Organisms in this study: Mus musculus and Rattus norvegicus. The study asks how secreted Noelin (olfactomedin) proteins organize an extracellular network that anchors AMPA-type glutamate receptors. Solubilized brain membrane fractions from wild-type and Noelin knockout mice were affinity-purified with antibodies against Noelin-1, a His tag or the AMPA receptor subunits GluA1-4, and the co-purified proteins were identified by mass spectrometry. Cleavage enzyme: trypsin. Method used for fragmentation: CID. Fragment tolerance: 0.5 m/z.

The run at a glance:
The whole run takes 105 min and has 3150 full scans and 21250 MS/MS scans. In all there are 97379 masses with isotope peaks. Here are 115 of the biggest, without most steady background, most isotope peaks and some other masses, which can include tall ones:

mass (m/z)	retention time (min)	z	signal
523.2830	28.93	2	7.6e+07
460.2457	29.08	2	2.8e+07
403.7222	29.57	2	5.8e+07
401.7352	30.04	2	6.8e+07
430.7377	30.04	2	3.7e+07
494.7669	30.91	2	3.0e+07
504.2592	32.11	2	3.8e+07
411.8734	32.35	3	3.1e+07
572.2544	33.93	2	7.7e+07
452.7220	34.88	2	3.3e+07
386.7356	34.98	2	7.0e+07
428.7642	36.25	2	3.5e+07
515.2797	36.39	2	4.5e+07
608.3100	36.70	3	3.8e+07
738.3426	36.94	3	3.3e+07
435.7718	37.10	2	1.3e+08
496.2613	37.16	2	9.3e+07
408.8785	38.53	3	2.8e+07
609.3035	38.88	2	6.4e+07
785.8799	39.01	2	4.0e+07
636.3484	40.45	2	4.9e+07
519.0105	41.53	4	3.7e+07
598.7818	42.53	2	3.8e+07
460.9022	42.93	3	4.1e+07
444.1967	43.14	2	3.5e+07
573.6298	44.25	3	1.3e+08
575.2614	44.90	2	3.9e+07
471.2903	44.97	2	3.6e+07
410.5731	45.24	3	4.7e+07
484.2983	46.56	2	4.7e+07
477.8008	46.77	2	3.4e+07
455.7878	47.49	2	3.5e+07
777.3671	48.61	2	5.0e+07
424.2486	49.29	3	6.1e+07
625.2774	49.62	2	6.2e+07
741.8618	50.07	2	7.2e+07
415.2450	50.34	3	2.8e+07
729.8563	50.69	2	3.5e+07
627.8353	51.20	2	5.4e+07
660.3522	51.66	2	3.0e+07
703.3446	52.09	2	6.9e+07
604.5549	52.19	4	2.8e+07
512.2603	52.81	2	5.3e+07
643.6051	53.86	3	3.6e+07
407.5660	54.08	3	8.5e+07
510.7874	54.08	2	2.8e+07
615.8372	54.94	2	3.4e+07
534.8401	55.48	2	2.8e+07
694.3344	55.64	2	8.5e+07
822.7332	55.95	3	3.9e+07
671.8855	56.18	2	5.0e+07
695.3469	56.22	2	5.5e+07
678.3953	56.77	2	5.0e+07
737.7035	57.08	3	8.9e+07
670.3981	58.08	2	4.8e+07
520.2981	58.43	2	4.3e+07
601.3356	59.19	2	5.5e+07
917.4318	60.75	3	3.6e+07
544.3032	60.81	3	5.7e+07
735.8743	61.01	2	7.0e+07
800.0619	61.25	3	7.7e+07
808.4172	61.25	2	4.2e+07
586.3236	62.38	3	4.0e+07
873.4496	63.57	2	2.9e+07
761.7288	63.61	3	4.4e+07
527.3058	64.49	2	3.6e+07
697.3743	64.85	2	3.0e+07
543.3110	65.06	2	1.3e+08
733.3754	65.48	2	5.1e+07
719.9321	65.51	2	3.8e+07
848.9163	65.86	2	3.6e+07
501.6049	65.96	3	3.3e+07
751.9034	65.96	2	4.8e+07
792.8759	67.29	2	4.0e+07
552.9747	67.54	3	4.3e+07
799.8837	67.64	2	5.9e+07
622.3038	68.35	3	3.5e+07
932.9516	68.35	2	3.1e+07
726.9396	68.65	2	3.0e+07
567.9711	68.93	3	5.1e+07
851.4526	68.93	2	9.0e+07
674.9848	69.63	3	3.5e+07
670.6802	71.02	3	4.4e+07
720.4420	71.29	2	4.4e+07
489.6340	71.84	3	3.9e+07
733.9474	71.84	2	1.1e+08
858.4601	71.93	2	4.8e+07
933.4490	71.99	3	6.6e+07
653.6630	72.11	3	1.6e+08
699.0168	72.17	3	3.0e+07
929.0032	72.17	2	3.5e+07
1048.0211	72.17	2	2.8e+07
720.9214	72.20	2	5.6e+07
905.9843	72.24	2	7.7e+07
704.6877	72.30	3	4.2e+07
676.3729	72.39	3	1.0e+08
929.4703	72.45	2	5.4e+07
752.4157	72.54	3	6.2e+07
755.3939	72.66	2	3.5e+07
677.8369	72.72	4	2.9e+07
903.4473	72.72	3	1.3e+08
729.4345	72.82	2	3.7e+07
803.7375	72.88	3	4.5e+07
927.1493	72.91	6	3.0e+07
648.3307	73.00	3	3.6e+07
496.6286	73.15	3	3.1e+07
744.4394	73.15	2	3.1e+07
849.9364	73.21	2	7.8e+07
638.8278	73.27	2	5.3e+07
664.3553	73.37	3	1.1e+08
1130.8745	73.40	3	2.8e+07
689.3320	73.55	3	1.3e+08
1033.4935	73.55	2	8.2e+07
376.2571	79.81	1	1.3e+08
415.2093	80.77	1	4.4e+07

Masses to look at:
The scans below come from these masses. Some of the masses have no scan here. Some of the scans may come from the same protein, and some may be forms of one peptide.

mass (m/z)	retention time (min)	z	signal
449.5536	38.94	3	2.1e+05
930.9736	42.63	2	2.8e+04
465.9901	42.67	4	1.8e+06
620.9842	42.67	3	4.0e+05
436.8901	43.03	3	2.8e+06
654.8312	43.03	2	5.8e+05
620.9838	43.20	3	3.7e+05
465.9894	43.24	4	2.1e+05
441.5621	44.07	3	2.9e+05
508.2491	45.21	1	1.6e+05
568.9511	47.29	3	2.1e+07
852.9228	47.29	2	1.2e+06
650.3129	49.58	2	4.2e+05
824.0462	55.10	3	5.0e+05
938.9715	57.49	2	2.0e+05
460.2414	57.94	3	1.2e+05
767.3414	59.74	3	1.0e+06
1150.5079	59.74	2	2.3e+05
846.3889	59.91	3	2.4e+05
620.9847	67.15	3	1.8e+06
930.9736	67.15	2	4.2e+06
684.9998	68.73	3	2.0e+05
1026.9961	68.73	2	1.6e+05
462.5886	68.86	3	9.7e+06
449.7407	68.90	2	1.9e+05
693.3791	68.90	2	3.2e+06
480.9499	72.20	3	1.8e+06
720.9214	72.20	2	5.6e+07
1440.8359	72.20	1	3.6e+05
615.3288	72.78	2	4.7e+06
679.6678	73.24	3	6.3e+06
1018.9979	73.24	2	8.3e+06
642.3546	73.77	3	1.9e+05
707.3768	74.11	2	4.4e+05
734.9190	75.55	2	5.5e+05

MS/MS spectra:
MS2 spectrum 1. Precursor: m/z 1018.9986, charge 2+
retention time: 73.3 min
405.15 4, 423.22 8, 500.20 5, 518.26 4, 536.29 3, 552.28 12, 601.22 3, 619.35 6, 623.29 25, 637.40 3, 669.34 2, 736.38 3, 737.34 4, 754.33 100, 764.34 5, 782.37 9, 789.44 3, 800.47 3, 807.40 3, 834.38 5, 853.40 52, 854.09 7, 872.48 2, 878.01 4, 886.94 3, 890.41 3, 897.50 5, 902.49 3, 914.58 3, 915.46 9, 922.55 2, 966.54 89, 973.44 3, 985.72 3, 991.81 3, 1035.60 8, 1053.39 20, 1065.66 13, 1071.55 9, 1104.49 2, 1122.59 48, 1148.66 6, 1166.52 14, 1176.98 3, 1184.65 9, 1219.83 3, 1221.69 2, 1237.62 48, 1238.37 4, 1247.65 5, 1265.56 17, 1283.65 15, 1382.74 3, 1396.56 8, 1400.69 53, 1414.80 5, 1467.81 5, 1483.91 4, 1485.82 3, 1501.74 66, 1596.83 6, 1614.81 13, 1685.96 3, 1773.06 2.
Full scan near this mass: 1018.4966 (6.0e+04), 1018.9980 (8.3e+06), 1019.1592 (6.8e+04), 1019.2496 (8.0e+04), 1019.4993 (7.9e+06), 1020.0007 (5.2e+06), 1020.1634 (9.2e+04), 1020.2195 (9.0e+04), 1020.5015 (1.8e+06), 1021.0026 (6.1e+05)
Peaks accounted for:
- y4, 552.28
- y5 +A, 623.29
- y6 +M, 754.33
- y7 +V, 853.40
- y8 +L, 966.54
- y9 +V, 1065.66
- y10 +G, 1122.59
- y11 +D, 1237.62
- y12 +Y, 1400.69
- y13 +T, 1501.74
- y15 +AL, 1685.96
- y16++ +S, 886.94
- b5, 536.29
- b6 +T, 637.40
- b7 +Y, 800.47
- b8 +D, 915.46
- b10 +GV, 1071.55
- b11 +L, 1184.65
- b12 +V, 1283.65
- b13 +M, 1414.80
- b14 +A, 1485.82
- y6-H2O, 736.38
- y6-NH3, 737.34
- y10-H2O, 1104.49
- y12-H2O, 1382.74
- b5-H2O, 518.26
- b7-H2O, 782.37
- b8-H2O, 897.50
- b10-H2O, 1053.39
- b11-H2O, 1166.52
- b12-H2O, 1265.56
- b14-H2O, 1467.81
- b4 or y3, 423.22
- y14 or b15, 1614.81
Candidate sequences:
  YTSALTYDGVLVMAETFR: 0.99

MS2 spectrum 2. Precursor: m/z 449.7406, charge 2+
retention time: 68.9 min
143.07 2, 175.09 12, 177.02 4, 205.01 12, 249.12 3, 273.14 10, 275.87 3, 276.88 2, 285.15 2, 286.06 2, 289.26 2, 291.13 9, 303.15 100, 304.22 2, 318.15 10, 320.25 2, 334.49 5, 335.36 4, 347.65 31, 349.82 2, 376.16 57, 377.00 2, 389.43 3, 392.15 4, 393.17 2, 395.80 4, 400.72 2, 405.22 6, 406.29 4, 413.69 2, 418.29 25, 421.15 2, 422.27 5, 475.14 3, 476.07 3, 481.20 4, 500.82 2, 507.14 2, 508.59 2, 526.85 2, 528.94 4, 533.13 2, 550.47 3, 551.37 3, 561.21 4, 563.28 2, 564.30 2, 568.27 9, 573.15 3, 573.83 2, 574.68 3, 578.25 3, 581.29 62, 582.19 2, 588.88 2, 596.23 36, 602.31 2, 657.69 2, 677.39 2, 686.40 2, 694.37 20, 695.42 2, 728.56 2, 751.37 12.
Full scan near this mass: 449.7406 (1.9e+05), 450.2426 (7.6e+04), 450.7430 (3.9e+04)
Peaks accounted for:
- y1 +R, 175.09
- y2 +K, 303.15
- y3 +D, 418.29
- y4 +Y, 581.29
- y4++, 291.13
- y5 +L, 694.37
- y5++, 347.65
- y6 +G, 751.37
- y6++, 376.16
- b2 +FG, 205.01
- b3 +L, 318.15
- b4 +Y, 481.20
- b5 +D, 596.23
- y2-H2O, 285.15
- y4-H2O, 563.28
- y4-NH3, 564.30
- b5-H2O, 578.25
- a2, 177.02
- a5, 568.27
- y4 M+1, 582.19
- y5 M+1, 695.42
Candidate sequences:
  FGLYDKR: 0.99

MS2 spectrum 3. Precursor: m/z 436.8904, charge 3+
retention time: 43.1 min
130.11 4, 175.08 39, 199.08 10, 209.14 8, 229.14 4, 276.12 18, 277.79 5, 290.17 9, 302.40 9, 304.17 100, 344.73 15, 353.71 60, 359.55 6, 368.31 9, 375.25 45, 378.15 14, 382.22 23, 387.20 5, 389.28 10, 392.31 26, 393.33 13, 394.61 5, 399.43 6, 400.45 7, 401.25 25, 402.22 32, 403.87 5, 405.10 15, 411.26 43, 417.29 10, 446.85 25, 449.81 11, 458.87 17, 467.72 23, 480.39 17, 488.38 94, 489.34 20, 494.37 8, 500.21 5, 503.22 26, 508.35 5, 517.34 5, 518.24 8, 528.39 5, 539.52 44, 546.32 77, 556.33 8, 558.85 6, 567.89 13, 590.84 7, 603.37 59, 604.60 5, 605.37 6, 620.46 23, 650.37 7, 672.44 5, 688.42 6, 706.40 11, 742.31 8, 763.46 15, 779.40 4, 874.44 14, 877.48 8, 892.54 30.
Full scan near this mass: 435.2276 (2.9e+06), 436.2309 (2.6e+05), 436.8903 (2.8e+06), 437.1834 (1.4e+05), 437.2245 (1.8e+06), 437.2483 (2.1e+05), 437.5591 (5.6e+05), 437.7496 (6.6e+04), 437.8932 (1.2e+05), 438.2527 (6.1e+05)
Peaks accounted for:
- y1 +R, 175.08
- y2 +E, 304.17
- y3 +I, 417.29
- y3++, 209.14
- y4 +E, 546.32
- y5 +C[Carbamidomethyl], 706.40
- y5++, 353.71
- y6++ +D, 411.26
- y7++ +I, 467.72
- y8++ +V, 517.34
- y9++ +F, 590.84
- b2 +KF, 276.12
- b3 +V, 375.25
- b4 +I, 488.38
- b5 +D, 603.37
- b5++, 302.40
- b6 +C[Carbamidomethyl], 763.46
- b6++, 382.22
- b7 +E, 892.54
- b7++, 446.85
- b8++ +I, 503.22
- b9++ +E, 567.89
- y4-H2O, 528.39
- y5-H2O, 688.42
- y5-H2O++, 344.73
- y6-H2O++, 402.22
- y7-H2O++, 458.87
- y8-H2O++, 508.35
- b7-H2O, 874.44
- b8-H2O++, 494.37
- b9-H2O++, 558.85
- b4 M+1, 489.34
Candidate sequences:
  KFVIDC[Carbamidomethyl]EIER: 0.99

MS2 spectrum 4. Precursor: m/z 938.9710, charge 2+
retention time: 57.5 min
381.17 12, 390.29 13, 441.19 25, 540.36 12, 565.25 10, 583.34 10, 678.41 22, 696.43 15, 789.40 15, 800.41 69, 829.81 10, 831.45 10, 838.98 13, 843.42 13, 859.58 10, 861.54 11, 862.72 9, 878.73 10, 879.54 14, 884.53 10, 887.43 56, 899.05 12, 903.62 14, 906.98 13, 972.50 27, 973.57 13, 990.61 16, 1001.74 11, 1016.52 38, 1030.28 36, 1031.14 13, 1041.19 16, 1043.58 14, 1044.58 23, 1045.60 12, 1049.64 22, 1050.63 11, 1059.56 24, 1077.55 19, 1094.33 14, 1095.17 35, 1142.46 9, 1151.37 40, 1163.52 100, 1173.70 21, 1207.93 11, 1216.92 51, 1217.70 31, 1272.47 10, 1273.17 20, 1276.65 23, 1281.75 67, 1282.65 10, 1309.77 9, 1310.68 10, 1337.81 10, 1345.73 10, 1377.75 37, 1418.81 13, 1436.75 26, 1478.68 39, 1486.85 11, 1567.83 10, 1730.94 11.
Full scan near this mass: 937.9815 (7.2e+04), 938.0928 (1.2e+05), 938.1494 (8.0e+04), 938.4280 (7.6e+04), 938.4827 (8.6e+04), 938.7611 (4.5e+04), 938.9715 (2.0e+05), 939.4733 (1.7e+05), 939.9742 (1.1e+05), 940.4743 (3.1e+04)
Peaks accounted for:
- y3 +MYK, 441.19
- y4 +V, 540.36
- y6 +PY, 800.41
- y7 +S, 887.43
- y8 +E, 1016.52
- y9 +M[Oxidation], 1163.52
- y10 +I, 1276.65
- y11 +T, 1377.75
- y12 +T, 1478.68
- y13++ +V, 789.40
- y14++ +V, 838.98
- b8, 861.54
- b9 +E, 990.61
- b10 +S, 1077.55
- b12 +PY, 1337.81
- b13 +V, 1436.75
- b14 +M, 1567.83
- b15 +Y, 1730.94
- b4-H2O, 381.17
- b6-H2O, 583.34
- b7-H2O, 696.43
- b8-H2O, 843.42
- b9-H2O, 972.50
- b10-H2O, 1059.56
- b13-H2O, 1418.81
- b9-H2O M+1, 973.57
Candidate sequences:
  TVVVTTIM[Oxidation]ESPYVMYK: 0.99

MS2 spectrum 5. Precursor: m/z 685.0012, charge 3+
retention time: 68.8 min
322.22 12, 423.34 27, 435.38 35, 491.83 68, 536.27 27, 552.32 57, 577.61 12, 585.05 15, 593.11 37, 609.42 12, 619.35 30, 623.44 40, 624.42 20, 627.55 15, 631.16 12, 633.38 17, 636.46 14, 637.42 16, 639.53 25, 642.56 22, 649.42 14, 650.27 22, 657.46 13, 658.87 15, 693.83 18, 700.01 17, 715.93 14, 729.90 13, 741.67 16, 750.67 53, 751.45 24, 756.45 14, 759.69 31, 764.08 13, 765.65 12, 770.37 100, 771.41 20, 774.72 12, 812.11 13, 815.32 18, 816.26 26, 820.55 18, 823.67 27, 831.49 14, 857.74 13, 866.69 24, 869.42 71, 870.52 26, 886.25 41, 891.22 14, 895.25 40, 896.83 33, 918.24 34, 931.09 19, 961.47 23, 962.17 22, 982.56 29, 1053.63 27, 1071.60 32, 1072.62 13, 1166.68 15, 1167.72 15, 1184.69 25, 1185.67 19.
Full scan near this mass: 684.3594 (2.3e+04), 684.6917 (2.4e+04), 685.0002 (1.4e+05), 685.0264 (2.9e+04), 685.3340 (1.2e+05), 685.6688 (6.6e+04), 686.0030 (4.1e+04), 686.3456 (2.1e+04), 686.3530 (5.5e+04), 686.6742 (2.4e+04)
Compared with scan 1, the neutral mass is about 16.00 Da heavier. The peaks in common include that scan's b6, b10, b11, y4 and y5. Moved by the same mass, divided by the ion's charge: that scan's y6 to 770.37, y7 to 869.42, y8 to 982.56, y16++ to 895.25.
Peaks accounted for:
- y2 +FR, 322.22
- y3 +T, 423.34
- y4 +E, 552.32
- y5 +A, 623.44
- y6 +M[Oxidation], 770.37
- y7 +V, 869.42
- y7++, 435.38
- y8 +L, 982.56
- y8++, 491.83
- y11++ +DGV, 627.55
- y13++ +TY, 759.69
- y16++ +SAL, 895.25
- b6, 637.42
- b10, 1071.60
- b11 +L, 1184.69
- b11++, 593.11
- b12++ +V, 642.56
- b13++ +M[Oxidation], 715.93
- b16++ +AET, 866.69
- b6-H2O, 619.35
- b11-H2O, 1166.68
- b12-H2O++, 633.38
- b17-H2O++, 931.09
- a6, 609.42
- b5 or b10++, 536.27
- y14++ or b15++, 816.26
- y5 M+1, 624.42
- y6 M+1, 771.41
- y7 M+1, 870.52
- b10 M+1, 1072.62
- b11 M+1, 1185.67
Candidate sequences:
  YTSALTYDGVLVM[Oxidation]AETFR: 0.99

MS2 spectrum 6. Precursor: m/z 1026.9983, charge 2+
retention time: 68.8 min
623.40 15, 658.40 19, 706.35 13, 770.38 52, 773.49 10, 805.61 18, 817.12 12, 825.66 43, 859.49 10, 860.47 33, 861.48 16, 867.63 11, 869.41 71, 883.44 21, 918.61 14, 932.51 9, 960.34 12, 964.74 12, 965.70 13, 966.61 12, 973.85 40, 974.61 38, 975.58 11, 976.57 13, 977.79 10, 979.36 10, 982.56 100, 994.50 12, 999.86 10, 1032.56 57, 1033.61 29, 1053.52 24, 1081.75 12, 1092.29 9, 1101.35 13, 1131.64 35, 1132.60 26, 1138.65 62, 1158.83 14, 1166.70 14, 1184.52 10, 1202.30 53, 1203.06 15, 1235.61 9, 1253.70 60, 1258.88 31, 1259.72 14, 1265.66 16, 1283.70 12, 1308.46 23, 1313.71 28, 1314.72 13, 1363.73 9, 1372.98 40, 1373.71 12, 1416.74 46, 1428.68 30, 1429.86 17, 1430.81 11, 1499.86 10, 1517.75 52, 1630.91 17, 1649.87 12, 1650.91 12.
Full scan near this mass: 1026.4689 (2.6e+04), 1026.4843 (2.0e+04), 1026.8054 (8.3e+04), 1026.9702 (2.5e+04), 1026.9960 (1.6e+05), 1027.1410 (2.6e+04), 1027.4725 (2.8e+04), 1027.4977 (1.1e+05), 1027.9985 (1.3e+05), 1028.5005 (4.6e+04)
Same neutral mass as scan 5, in a different charge state and at about the same time. Shared peaks include scan 5's b11, y5, y6, y7 and y8.
Peaks accounted for:
- y5, 623.40
- y6 +M[Oxidation], 770.38
- y7 +V, 869.41
- y8 +L, 982.56
- y9 +V, 1081.75
- y10 +G, 1138.65
- y11 +D, 1253.70
- y12 +Y, 1416.74
- y13 +T, 1517.75
- y14 +L, 1630.91
- b11, 1184.52
- b12 +V, 1283.70
- y11-H2O, 1235.61
- b10-H2O, 1053.52
- b11-H2O, 1166.70
- b12-H2O, 1265.66
Candidate sequences:
  YTSALTYDGVLVM[Oxidation]AETFR: 0.99

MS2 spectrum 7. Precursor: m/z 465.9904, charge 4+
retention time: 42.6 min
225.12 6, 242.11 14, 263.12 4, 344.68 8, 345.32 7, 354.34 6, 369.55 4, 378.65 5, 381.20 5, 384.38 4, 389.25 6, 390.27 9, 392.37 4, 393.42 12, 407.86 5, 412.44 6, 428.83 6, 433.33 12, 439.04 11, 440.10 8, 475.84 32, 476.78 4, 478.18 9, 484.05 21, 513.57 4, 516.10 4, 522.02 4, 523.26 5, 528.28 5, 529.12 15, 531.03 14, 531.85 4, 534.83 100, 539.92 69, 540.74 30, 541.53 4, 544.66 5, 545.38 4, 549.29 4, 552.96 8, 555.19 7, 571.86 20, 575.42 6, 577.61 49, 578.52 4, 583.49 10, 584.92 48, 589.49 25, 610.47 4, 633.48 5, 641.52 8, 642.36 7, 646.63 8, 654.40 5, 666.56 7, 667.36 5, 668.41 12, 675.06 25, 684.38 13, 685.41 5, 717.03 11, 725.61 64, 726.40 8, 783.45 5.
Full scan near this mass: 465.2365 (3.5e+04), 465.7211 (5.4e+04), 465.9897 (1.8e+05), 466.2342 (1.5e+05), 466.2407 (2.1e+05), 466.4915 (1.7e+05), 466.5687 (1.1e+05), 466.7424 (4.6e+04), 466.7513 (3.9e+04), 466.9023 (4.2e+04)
Peaks accounted for:
- y5++, 344.68
- y7++ +FD, 475.84
- y8++ +Q, 539.92
- y9++ +V, 589.49
- y10++ +N, 646.63
- y11++ +G, 675.06
- y12++ +T, 725.61
- y12+++, 484.05
- y15+++ +QGL, 583.49
- b2 +IQ, 242.11
- b7, 684.38
- b8 +V, 783.45
- b7 M+1, 685.41
Candidate sequences:
  IQGLTGNVQFDHYGRR: 0.99

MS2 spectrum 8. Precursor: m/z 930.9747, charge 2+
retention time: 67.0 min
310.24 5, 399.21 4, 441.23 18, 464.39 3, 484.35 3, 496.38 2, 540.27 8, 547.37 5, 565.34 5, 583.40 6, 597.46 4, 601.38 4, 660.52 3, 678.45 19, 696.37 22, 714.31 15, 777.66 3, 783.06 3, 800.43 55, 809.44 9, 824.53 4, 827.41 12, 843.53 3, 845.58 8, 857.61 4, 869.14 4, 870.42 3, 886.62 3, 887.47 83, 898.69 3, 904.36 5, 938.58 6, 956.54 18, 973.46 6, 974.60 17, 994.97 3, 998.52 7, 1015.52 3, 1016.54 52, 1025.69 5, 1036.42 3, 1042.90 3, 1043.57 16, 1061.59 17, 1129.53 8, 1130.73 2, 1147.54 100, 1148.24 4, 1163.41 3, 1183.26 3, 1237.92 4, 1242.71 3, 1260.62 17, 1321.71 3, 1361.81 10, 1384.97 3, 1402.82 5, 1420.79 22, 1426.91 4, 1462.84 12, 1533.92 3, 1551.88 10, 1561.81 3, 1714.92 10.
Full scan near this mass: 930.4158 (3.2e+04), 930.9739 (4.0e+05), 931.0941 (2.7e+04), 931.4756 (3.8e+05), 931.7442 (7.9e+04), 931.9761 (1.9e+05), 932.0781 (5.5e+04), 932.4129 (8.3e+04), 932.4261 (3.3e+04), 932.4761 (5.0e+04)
Relative to scan 4, the neutral mass is about 15.99 Da lighter. The peaks in common include scan 4's y3, y4, y6, y7 and y8. Moved by the same mass: that scan's b8 to 845.58, b9 to 974.60, b10 to 1061.59, b12 to 1321.71, b13 to 1420.79.
Peaks accounted for:
- y2 +YK, 310.24
- y3 +M, 441.23
- y4 +V, 540.27
- y6 +PY, 800.43
- y7 +S, 887.47
- y8 +E, 1016.54
- y9 +M, 1147.54
- y10 +I, 1260.62
- y11 +T, 1361.81
- y12 +T, 1462.84
- y13 +V, 1561.81
- b4, 399.21
- b6 +TT, 601.38
- b7 +I, 714.31
- b8 +M, 845.58
- b9 +E, 974.60
- b10 +S, 1061.59
- b12 +PY, 1321.71
- b13 +V, 1420.79
- b14 +M, 1551.88
- b15 +Y, 1714.92
- y7-NH3, 870.42
- y8-H2O, 998.52
- y9-H2O, 1129.53
- y9-H2O++, 565.34
- y10-H2O, 1242.71
- b6-H2O, 583.40
- b7-H2O, 696.37
- b8-H2O, 827.41
- b9-H2O, 956.54
- b10-H2O, 1043.57
- b13-H2O, 1402.82
- b14-H2O, 1533.92
Candidate sequences:
  TVVVTTIMESPYVMYK: 0.99

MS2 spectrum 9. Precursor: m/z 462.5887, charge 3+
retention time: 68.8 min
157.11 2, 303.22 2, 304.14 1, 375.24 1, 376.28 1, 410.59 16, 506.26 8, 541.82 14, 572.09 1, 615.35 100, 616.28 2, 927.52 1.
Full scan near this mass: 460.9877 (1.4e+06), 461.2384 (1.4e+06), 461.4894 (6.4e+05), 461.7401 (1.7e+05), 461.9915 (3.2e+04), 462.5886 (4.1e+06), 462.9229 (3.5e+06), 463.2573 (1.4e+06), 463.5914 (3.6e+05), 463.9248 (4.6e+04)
Peaks accounted for:
- y2 +KR, 303.22
- y8++, 506.26
- y9++ +A, 541.82
- y10++ +F, 615.35
- y10+++, 410.59
- b2 +GV, 157.11
- b4 +FA, 375.24
Candidate sequences:
  GVFAIFGLYDKR: 0.90

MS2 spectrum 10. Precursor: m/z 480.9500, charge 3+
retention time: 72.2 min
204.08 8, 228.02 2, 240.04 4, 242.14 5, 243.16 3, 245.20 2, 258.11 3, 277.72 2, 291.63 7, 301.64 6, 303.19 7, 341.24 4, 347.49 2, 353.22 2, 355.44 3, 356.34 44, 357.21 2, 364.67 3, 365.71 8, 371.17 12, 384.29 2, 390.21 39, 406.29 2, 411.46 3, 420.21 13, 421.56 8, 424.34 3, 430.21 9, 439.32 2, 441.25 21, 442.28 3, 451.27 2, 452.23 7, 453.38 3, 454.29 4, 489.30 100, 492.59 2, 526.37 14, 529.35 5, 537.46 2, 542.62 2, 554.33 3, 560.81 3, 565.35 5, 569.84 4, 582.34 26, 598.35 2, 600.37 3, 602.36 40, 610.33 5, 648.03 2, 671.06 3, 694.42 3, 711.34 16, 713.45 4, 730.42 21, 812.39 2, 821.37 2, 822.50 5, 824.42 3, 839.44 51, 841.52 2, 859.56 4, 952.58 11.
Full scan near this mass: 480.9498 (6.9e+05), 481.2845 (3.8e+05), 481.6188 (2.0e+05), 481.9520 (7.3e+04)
Peaks accounted for:
- y2 +GK, 204.08
- y3 +V, 303.19
- y4 +S, 390.21
- y5 +V, 489.30
- y6 +I, 602.36
- y6++, 301.64
- y7 +Q, 730.42
- y7++, 365.71
- y8 +E, 859.56
- y8++, 430.21
- y11++ +NIL, 600.37
- b2 +LQ, 242.14
- b5 +NIL, 582.34
- b6 +E, 711.34
- b6++, 356.34
- b7 +Q, 839.44
- b7++, 420.21
- b8 +I, 952.58
- b9++ +V, 526.37
- b10++ +S, 569.84
- b4-H2O, 451.27
- b4-NH3, 452.23
- b5-NH3, 565.35
- a4, 441.25
Candidate sequences:
  LQNILEQIVSVGK: 0.99

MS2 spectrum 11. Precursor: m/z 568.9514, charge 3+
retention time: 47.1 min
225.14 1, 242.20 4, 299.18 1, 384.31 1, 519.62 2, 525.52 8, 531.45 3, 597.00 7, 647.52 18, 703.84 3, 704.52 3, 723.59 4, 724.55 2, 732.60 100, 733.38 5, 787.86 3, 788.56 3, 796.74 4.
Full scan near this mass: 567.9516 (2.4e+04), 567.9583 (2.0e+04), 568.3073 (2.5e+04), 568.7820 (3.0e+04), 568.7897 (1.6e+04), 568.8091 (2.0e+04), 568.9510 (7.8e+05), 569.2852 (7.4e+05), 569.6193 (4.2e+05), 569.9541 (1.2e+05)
Against scan 7, the neutral mass is about 156.10 Da lighter. Shared peaks include that scan's b2. Shifted by that mass, divided by the ion's charge: that scan's y11++ to 597.00 (y10++ here), y15+++ to 531.45 (y14+++ here).
Peaks accounted for:
- y10++, 597.00
- y12++ +LT, 703.84
- y13++ +G, 732.60
- y14++ +Q, 796.74
- y14+++, 531.45
- b2 +IQ, 242.20
- b3 +G, 299.18
- y13-H2O++, 723.59
- y11++ or y5, 647.52
Candidate sequences:
  IQGLTGNVQFDHYGR: 0.90

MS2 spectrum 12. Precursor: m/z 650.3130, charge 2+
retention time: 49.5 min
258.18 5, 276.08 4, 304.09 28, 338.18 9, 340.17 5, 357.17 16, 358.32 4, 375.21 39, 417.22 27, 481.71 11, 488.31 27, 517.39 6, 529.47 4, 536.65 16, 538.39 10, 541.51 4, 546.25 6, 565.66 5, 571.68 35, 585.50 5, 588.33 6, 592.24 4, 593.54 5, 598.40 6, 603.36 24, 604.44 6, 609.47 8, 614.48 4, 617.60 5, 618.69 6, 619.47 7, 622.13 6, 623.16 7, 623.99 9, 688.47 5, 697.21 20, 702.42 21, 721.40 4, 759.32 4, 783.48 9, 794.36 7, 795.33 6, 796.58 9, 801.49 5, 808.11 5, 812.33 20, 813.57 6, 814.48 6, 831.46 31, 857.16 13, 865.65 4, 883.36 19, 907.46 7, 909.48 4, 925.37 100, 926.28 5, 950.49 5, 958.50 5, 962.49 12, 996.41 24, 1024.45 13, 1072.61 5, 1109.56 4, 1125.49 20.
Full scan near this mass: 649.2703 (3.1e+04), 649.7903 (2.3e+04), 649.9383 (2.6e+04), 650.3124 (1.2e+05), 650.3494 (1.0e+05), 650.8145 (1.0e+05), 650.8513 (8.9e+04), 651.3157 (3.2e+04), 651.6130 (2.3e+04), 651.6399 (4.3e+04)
Against scan 3, this peptide measures about 9.04 Da lighter. The peaks in common include that scan's b2, b3, b4, b5, y2, y3 and y4. Moved by the same mass: that scan's b7 to 883.36, y5 to 697.21.
Peaks accounted for:
- y2 +ER, 304.09
- y3 +I, 417.22
- y4 +E, 546.25
- y5 +C[Trioxidation], 697.21
- y6 +D, 812.33
- y7 +I, 925.37
- y8 +V, 1024.45
- b2 +KF, 276.08
- b3 +V, 375.21
- b4 +I, 488.31
- b5 +D, 603.36
- b7 +C[Trioxidation]E, 883.36
- b8 +I, 996.41
- b9 +E, 1125.49
- y6-H2O, 794.36
- b2-H2O, 258.18
- b3-H2O, 357.17
- b5 M+1, 604.44
- y7 M+1, 926.28
Candidate sequences:
  KFVIDC[Trioxidation]EIER: 0.90

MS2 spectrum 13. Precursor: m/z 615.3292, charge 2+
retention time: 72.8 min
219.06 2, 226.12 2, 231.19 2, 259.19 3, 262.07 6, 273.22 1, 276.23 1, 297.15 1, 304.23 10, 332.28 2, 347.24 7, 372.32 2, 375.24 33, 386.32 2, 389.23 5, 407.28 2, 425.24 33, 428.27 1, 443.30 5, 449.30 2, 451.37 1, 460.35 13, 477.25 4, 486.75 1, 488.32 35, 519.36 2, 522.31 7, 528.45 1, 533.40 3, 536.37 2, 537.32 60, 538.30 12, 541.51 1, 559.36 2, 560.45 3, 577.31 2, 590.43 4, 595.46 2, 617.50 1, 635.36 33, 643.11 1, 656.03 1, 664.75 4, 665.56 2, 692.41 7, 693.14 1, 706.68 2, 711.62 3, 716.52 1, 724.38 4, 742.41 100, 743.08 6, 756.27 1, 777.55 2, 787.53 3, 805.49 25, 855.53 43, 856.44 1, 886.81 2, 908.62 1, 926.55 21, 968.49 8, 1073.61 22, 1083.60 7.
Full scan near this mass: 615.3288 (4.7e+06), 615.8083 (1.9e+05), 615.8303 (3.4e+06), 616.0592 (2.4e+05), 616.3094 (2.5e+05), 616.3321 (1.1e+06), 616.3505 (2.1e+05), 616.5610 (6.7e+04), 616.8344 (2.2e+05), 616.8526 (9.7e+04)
Peaks accounted for:
- y2 +DK, 262.07
- y3 +Y, 425.24
- y4 +L, 538.30
- y5 +G, 595.46
- y6 +F, 742.41
- y7 +I, 855.53
- y8 +A, 926.55
- y9 +F, 1073.61
- y9++, 537.32
- b3 +GVF, 304.23
- b4 +A, 375.24
- b5 +I, 488.32
- b6 +F, 635.36
- b7 +G, 692.41
- b8 +L, 805.49
- b9 +Y, 968.49
- b10 +D, 1083.60
- y6-H2O, 724.38
- b8-H2O, 787.53
- a4, 347.24
- a5, 460.35
- y7 M+1, 856.44
Candidate sequences:
  GVFAIFGLYDK: 0.99

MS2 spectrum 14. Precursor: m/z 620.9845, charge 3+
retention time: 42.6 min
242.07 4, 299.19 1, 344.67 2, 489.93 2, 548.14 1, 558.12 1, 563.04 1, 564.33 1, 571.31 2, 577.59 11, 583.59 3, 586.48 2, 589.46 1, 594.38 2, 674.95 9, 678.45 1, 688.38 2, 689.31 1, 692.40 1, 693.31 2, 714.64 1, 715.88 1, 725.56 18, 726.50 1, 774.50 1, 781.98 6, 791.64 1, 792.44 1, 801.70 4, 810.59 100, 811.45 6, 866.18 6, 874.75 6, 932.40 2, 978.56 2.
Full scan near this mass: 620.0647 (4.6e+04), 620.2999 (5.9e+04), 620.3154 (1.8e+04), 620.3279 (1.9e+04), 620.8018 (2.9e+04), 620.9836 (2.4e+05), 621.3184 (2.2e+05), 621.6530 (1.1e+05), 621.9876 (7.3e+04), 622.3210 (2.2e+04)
The same neutral mass as scan 7, in a different charge state and at about the same time. Shared peaks include scan 7's b2, y11++, y12++ and y15+++.
Peaks accounted for:
- y5, 688.38
- y11++, 674.95
- y12++ +T, 725.56
- y13++ +L, 781.98
- y14++ +G, 810.59
- y15++ +Q, 874.75
- y15+++, 583.59
- b2 +IQ, 242.07
- y5 M+1, 689.31
Candidate sequences:
  IQGLTGNVQFDHYGRR: 0.90

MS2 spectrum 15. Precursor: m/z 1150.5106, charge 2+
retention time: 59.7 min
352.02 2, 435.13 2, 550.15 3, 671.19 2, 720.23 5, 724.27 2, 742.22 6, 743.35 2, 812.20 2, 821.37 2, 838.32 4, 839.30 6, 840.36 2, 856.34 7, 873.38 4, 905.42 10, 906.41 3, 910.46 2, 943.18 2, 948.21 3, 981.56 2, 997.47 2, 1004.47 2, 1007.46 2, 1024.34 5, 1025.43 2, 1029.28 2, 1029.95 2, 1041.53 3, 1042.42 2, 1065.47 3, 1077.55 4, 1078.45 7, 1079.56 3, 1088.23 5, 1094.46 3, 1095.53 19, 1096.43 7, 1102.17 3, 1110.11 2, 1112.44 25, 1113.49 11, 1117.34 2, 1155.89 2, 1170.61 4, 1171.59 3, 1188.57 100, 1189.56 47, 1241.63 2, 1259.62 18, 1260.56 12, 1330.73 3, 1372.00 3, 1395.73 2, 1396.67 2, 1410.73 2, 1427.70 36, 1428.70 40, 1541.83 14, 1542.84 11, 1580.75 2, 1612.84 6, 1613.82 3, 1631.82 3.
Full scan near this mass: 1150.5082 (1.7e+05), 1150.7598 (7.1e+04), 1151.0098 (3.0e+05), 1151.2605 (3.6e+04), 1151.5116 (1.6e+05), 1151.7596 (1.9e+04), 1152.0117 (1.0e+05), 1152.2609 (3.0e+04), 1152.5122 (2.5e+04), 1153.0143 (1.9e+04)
Peaks accounted for:
- y4, 550.15
- y6 +GI, 720.23
- y8 +GQ, 905.42
- y10 +PW, 1188.57
- y11 +A, 1259.62
- y12 +A, 1330.73
- y13 +P, 1427.70
- y14 +N, 1541.83
- y15 +A, 1612.84
- b9, 873.38
- b11 +PA, 1041.53
- b12 +A, 1112.44
- b14 +PW, 1395.73
- b16 +GQ, 1580.75
- y10-H2O, 1170.61
- y11-H2O, 1241.63
- b8-NH3, 742.22
- b9-NH3, 856.34
- b11-NH3, 1024.34
- b12-H2O, 1094.46
- b12-NH3, 1095.53
- b8-NH3 M+1, 743.35
- y8 M+1, 906.41
- b11-NH3 M+1, 1025.43
- b11 M+1, 1042.42
- b12-NH3 M+1, 1096.43
- b12 M+1, 1113.49
- y10 M+1, 1189.56
- y11 M+1, 1260.56
- b14 M+1, 1396.67
- y13 M+1, 1428.70
- y14 M+1, 1542.84
- y15 M+1, 1613.82
Candidate sequences:
  GNAGDC[Carbamidomethyl]LANPAAPWGQGIDMER: 0.99

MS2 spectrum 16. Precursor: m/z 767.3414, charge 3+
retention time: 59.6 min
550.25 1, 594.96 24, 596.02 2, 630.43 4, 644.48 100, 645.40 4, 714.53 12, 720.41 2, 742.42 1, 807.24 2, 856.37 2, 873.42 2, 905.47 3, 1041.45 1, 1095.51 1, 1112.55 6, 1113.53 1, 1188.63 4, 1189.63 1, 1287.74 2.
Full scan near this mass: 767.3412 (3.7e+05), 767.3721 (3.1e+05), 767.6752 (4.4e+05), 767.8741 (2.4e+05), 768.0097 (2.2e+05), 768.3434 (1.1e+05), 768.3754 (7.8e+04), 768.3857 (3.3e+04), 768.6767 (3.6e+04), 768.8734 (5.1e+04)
Same neutral mass as scan 15, in a different charge state and at about the same time. Shared peaks include scan 15's b9, b11, b12, y4, y6, y8 and y10.
Peaks accounted for:
- y4, 550.25
- y6 +GI, 720.41
- y8 +GQ, 905.47
- y10 +PW, 1188.63
- y10++, 594.96
- y11++ +A, 630.43
- y13++ +PA, 714.53
- b9, 873.42
- b11 +PA, 1041.45
- b12 +A, 1112.55
- b9-NH3, 856.37
- b12 M+1, 1113.53
- y10 M+1, 1189.63
Candidate sequences:
  GNAGDC[Carbamidomethyl]LANPAAPWGQGIDMER: 0.90

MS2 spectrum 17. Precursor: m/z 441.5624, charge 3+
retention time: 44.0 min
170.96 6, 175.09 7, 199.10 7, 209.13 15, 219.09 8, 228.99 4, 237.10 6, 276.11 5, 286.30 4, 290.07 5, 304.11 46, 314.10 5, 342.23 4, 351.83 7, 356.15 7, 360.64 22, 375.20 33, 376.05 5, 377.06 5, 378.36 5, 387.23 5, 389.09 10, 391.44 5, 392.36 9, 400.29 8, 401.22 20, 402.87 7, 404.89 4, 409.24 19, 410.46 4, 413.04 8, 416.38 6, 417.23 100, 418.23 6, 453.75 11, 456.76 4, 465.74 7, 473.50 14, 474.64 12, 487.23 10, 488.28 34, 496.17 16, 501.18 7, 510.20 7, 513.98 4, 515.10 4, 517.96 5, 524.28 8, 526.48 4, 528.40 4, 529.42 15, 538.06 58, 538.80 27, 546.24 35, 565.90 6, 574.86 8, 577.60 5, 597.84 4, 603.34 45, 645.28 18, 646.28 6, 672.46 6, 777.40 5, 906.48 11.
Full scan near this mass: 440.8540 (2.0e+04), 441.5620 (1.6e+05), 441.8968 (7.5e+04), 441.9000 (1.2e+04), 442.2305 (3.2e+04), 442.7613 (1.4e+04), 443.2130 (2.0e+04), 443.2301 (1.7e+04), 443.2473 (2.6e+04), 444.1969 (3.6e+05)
Relative to scan 3, the neutral mass is about 14.02 Da heavier. Shared peaks include that scan's b3, b4, b5, y1, y2, y3, y3++ and y4. Shifted by that mass, divided by the ion's charge: scan 3's b6 to 777.40, b6++ to 389.09, b7 to 906.48, b7++ to 453.75, b8++ to 510.20.
Peaks accounted for:
- y1 +R, 175.09
- y2 +E, 304.11
- y3 +I, 417.23
- y3++, 209.13
- y4 +E, 546.24
- y5++ +C[Propionamide], 360.64
- y8++ +VID, 524.28
- y9++ +F, 597.84
- b2 +KF, 276.11
- b3 +V, 375.20
- b4 +I, 488.28
- b5 +D, 603.34
- b6 +C[Propionamide], 777.40
- b6++, 389.09
- b7 +E, 906.48
- b7++, 453.75
- b8++ +I, 510.20
- b9++ +E, 574.86
- y6-H2O++, 409.24
- b3 M+1, 376.05
Candidate sequences:
  KFVIDC[Propionamide]EIER: 0.90

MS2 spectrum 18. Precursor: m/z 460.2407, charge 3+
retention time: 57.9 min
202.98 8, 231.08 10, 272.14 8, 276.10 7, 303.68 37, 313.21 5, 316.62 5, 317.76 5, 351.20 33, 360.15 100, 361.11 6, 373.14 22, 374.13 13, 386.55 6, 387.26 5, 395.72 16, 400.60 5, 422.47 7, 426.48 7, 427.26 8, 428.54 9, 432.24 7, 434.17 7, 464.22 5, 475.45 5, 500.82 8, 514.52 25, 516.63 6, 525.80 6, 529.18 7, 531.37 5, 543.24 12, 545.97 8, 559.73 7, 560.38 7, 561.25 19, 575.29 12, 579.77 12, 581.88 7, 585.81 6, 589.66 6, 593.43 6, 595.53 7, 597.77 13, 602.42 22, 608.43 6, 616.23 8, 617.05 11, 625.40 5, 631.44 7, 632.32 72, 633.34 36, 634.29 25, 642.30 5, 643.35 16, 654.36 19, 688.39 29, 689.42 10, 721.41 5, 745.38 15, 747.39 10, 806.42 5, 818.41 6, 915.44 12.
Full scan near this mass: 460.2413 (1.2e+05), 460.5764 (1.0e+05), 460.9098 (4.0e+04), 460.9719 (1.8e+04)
Peaks accounted for:
- y3 +GFK, 351.20
- y4 +L, 464.22
- y5 +N[Ammonia-loss], 561.25
- y6 +A, 632.32
- y6++, 316.62
- y7 +I, 745.38
- y7++, 373.14
- y10++ +HYI, 579.77
- b6, 747.39
- b7 +A, 818.41
- b8 +N[Ammonia-loss], 915.44
- b11++ +LGF, 617.05
- b2-H2O, 202.98
- b5-H2O, 616.23
- b10++ or y5-H2O, 543.24
- y6 M+1, 633.34
Candidate sequences:
  GYHYIIAN[Ammonia-loss]LGFK: 0.90

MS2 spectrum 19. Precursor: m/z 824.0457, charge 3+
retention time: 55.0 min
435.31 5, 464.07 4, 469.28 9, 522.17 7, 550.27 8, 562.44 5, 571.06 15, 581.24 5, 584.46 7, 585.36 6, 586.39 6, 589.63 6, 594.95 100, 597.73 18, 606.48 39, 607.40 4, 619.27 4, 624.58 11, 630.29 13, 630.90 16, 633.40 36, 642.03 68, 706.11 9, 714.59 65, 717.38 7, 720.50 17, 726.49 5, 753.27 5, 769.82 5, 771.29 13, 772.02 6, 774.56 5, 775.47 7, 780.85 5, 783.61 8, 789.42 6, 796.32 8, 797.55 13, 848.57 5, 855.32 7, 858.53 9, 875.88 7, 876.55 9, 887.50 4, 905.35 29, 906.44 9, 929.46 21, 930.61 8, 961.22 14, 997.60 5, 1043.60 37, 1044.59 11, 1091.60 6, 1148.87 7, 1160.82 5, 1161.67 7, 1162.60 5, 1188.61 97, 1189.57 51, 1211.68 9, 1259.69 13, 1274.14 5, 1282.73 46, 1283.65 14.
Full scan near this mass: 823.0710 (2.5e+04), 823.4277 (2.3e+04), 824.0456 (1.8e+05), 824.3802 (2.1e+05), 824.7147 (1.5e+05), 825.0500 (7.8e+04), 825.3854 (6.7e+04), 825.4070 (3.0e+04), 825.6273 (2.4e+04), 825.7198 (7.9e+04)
Against scan 15, the neutral mass is about 170.11 Da heavier. The peaks in common include scan 15's y4, y6, y8, y10 and y11. Shifted by that mass: scan 15's b9 to 1043.60 (b10 here), b11 to 1211.68 (b12 here), b12 to 1282.73 (b13 here).
Peaks accounted for:
- y3 +MER, 435.31
- y4 +D, 550.27
- y6 +GI, 720.50
- y7 +Q, 848.57
- y8 +G, 905.35
- y9 +W, 1091.60
- y10 +P, 1188.61
- y10++, 594.95
- y11 +A, 1259.69
- y11++, 630.29
- y13++ +PA, 714.59
- y14++ +N, 771.29
- b8, 858.53
- b9 +A, 929.46
- b10 +N, 1043.60
- b11++ +P, 571.06
- b12 +A, 1211.68
- b12++, 606.48
- b13 +A, 1282.73
- b13++, 642.03
- b15++ +PW, 783.61
- b19++, 961.22
- y8-H2O, 887.50
- y8 M+1, 906.44
- b9 M+1, 930.61
- b10 M+1, 1044.59
- y10 M+1, 1189.57
- b13 M+1, 1283.65
Candidate sequences:
  RGNAGDC[Propionamide]LANPAAPWGQGIDMER: 0.70
  anything else: 0.30

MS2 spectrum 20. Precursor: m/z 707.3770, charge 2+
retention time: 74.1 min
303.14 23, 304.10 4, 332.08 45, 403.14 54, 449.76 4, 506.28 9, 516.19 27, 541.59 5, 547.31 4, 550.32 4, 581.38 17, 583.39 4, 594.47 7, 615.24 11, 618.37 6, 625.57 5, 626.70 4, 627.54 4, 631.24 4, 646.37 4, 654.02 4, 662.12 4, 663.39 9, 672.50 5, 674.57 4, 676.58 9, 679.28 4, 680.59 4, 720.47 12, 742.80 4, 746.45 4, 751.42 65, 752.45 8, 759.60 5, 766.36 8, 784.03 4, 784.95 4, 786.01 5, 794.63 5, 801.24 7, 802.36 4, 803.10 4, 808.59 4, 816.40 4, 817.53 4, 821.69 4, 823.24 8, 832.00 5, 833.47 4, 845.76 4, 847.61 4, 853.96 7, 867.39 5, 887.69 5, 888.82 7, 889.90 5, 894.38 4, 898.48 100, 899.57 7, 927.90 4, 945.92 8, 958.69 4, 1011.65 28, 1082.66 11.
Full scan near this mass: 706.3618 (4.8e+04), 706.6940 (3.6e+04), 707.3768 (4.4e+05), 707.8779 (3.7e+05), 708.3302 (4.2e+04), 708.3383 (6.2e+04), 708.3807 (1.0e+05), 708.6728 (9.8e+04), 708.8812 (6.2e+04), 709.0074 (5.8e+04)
Compared with scan 9, this peptide measures about 28.00 Da heavier. Shared peaks include scan 9's y2, y8++ and y10++. Shifted by that mass: scan 9's b4 to 403.14.
Peaks accounted for:
- y2 +KR, 303.14
- y4 +YD, 581.38
- y6 +GL, 751.42
- y7 +F, 898.48
- y8 +I, 1011.65
- y8++, 506.28
- y9 +A, 1082.66
- y10++ +F, 615.24
- b3 +[Formyl]-GVF, 332.08
- b4 +A, 403.14
- b5 +I, 516.19
- b6 +F, 663.39
- b7 +G, 720.47
- b8 +L, 833.47
- y6 M+1, 752.45
- y7 M+1, 899.57
Candidate sequences:
  [Formyl]-GVFAIFGLYDKR: 0.90

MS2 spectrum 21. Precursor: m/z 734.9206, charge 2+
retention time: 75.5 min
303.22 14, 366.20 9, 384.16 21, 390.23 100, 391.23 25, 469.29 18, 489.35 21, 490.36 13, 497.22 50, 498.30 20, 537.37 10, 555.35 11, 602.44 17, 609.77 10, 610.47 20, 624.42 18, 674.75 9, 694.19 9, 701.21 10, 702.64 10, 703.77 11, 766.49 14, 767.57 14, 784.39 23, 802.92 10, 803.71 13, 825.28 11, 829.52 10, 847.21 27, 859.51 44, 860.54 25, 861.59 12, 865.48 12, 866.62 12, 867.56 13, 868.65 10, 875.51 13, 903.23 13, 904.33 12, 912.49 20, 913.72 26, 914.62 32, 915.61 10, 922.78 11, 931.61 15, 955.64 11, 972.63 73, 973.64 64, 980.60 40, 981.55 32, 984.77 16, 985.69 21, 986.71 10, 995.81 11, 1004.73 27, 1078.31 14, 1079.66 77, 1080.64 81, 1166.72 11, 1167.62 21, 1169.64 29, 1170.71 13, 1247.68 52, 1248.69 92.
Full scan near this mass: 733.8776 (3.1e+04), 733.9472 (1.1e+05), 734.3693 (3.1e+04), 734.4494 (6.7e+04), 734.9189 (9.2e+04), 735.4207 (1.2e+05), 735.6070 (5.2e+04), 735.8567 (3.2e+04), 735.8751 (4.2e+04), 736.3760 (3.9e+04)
Relative to scan 10, the neutral mass is about 28.00 Da heavier. Shared peaks include scan 10's y3, y4, y5, y6 and y8. Shifted by that mass: that scan's b5 to 610.47, b7 to 867.56, b8 to 980.60.
Peaks accounted for:
- y3 +VGK, 303.22
- y4 +S, 390.23
- y5 +V, 489.35
- y6 +I, 602.44
- y8 +EQ, 859.51
- y9 +L, 972.63
- b3 +[Formyl]-LQN, 384.16
- b4 +I, 497.22
- b5 +L, 610.47
- b7 +EQ, 867.56
- b8 +I, 980.60
- b9 +V, 1079.66
- b10 +S, 1166.72
- b3-H2O, 366.20
- b11-H2O, 1247.68
- b11-NH3, 1248.69
- a4, 469.29
- y4 M+1, 391.23
- b4 M+1, 498.30
- y8 M+1, 860.54
Candidate sequences:
  [Formyl]-LQNILEQIVSVGK: 0.90

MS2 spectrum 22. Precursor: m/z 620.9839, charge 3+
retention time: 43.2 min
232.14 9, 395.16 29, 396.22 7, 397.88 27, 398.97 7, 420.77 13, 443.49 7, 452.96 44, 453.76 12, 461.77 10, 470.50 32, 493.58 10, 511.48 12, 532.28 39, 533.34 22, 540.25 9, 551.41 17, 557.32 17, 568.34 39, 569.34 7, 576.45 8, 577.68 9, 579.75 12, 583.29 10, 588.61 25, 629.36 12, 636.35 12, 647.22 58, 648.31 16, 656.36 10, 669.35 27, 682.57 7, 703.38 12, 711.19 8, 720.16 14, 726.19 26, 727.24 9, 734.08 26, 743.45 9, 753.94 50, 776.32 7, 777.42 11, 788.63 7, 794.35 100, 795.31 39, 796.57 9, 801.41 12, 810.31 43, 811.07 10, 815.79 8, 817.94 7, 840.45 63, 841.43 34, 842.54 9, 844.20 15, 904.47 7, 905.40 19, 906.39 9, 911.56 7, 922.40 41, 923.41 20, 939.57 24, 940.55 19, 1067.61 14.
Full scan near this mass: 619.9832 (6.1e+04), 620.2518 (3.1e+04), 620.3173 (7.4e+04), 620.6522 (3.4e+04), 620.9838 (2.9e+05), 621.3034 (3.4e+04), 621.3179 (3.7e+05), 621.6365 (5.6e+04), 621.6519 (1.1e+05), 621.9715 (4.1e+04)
Peaks accounted for:
- y2 +GR, 232.14
- y3 +Y, 395.16
- y4 +H, 532.28
- y5 +D, 647.22
- y6 +F, 794.35
- y6++, 397.88
- y7 +Q, 922.40
- y8++ +V, 511.48
- y14++, 796.57
- b6, 669.35
- b8 +GN, 840.45
- b8++, 420.77
- b9 +V, 939.57
- b9++, 470.50
- b10 +Q, 1067.61
- b13++ +FDH, 734.08
- y6-H2O, 776.32
- y7-H2O, 904.47
- y7-NH3, 905.40
- b12-H2O++, 656.36
- a9, 911.56
- b5 or y9++, 568.34
- y3 M+1, 396.22
- y5 M+1, 648.31
- y6 M+1, 795.31
- b8 M+1, 841.43
- y7-NH3 M+1, 906.39
- y7 M+1, 923.41
- b9 M+1, 940.55
Candidate sequences:
  RIQGLTGNVQFDHYGR: 0.99

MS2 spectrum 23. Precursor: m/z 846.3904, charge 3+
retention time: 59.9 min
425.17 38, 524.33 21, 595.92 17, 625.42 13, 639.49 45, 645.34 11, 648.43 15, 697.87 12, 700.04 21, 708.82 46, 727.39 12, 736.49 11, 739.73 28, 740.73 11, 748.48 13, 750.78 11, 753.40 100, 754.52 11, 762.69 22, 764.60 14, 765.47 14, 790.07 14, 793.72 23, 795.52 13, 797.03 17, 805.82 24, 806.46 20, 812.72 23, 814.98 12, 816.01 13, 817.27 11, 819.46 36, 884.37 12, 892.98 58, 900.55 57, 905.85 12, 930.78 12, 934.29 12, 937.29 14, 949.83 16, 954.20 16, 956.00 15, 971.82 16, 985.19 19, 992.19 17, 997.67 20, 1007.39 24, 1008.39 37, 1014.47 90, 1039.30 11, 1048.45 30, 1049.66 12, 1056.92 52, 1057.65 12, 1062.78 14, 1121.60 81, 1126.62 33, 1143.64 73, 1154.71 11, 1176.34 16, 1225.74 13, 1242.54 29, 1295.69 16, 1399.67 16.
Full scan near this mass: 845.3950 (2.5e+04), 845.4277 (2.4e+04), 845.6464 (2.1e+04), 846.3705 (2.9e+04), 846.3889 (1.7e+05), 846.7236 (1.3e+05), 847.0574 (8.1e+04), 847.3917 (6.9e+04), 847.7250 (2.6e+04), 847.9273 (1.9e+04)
Peaks accounted for:
- y3 +SYR, 425.17
- y4 +V, 524.33
- y5 +D, 639.49
- y6 +N, 753.40
- y7 +F, 900.55
- y8 +N, 1014.47
- y9 +E, 1143.64
- y10 +V, 1242.54
- y11++ +C[Propionamide], 708.82
- y12++ +I, 765.47
- b9, 937.29
- b10 +A, 1008.39
- b11 +I, 1121.60
- b12 +C[Propionamide], 1295.69
- b12++, 648.43
- b13++ +V, 697.87
- b14++ +E, 762.69
- b15++ +N, 819.46
- b16++ +F, 892.98
- b17++ +N, 949.83
- b18++ +D, 1007.39
- b19++ +V, 1056.92
- y6 M+1, 754.52
Candidate sequences:
  AGQNGWHVSAIC[Propionamide]VENFNDVSYR: 0.90

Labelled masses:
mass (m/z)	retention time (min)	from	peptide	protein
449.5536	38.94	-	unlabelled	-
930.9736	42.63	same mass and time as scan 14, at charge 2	IQGLTGNVQFDHYGRR	Gria4
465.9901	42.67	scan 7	IQGLTGNVQFDHYGRR	Gria4
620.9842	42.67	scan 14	IQGLTGNVQFDHYGRR	Gria4
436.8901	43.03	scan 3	KFVIDC[Carbamidomethyl]EIER	Gria4
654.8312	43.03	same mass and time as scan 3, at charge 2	KFVIDC[Carbamidomethyl]EIER	Gria4
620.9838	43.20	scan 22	RIQGLTGNVQFDHYGR	Gria4
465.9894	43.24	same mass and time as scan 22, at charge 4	RIQGLTGNVQFDHYGR	Gria4
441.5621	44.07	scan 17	KFVIDC[Propionamide]EIER	Gria4
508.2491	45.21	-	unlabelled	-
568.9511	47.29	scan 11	IQGLTGNVQFDHYGR	Gria4
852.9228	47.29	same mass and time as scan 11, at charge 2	IQGLTGNVQFDHYGR	Gria4
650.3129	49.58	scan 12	KFVIDC[Trioxidation]EIER	Gria4
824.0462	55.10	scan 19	RGNAGDC[Propionamide]LANPAAPWGQGIDMER (uncertain)	Gria4, if the peptide is right
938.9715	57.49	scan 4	TVVVTTIM[Oxidation]ESPYVMYK	Gria4
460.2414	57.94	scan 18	GYHYIIAN[Ammonia-loss]LGFK	Gria4
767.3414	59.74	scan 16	GNAGDC[Carbamidomethyl]LANPAAPWGQGIDMER	Gria4
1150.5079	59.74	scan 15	GNAGDC[Carbamidomethyl]LANPAAPWGQGIDMER	Gria4
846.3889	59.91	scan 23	AGQNGWHVSAIC[Propionamide]VENFNDVSYR	Gria4
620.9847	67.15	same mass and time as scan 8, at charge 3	TVVVTTIMESPYVMYK	Gria4
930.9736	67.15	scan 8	TVVVTTIMESPYVMYK	Gria4
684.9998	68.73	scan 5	YTSALTYDGVLVM[Oxidation]AETFR	Gria4
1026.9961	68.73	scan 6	YTSALTYDGVLVM[Oxidation]AETFR	Gria4
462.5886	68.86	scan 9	GVFAIFGLYDKR	Gria4
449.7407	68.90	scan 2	FGLYDKR	Gria4
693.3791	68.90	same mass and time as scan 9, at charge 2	GVFAIFGLYDKR	Gria4
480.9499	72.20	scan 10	LQNILEQIVSVGK	Gria4
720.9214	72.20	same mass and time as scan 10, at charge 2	LQNILEQIVSVGK	Gria4
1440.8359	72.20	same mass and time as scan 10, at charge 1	LQNILEQIVSVGK	Gria4
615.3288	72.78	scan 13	GVFAIFGLYDK	Gria4
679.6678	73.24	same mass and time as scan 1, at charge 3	YTSALTYDGVLVMAETFR	Gria4
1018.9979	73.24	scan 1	YTSALTYDGVLVMAETFR	Gria4
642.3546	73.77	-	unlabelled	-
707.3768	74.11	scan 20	[Formyl]-GVFAIFGLYDKR	Gria4
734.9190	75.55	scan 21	[Formyl]-LQNILEQIVSVGK	Gria4

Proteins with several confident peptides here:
- Scans 1, 2, 3, 4, 5, 6, 7, 8, 9, 10, 11, 12, 13, 14, 15, 16, 17, 18, 20, 21, 22 and 23: 13 peptides of Glutamate receptor 4 (Gria4, Q9Z2W8). These scans cover residues 90-101, 174-195, 208-230, 234-245, 296-313, 326-347, 353-369 and 416-431 of its 902 residues. Scan 19 may belong here too.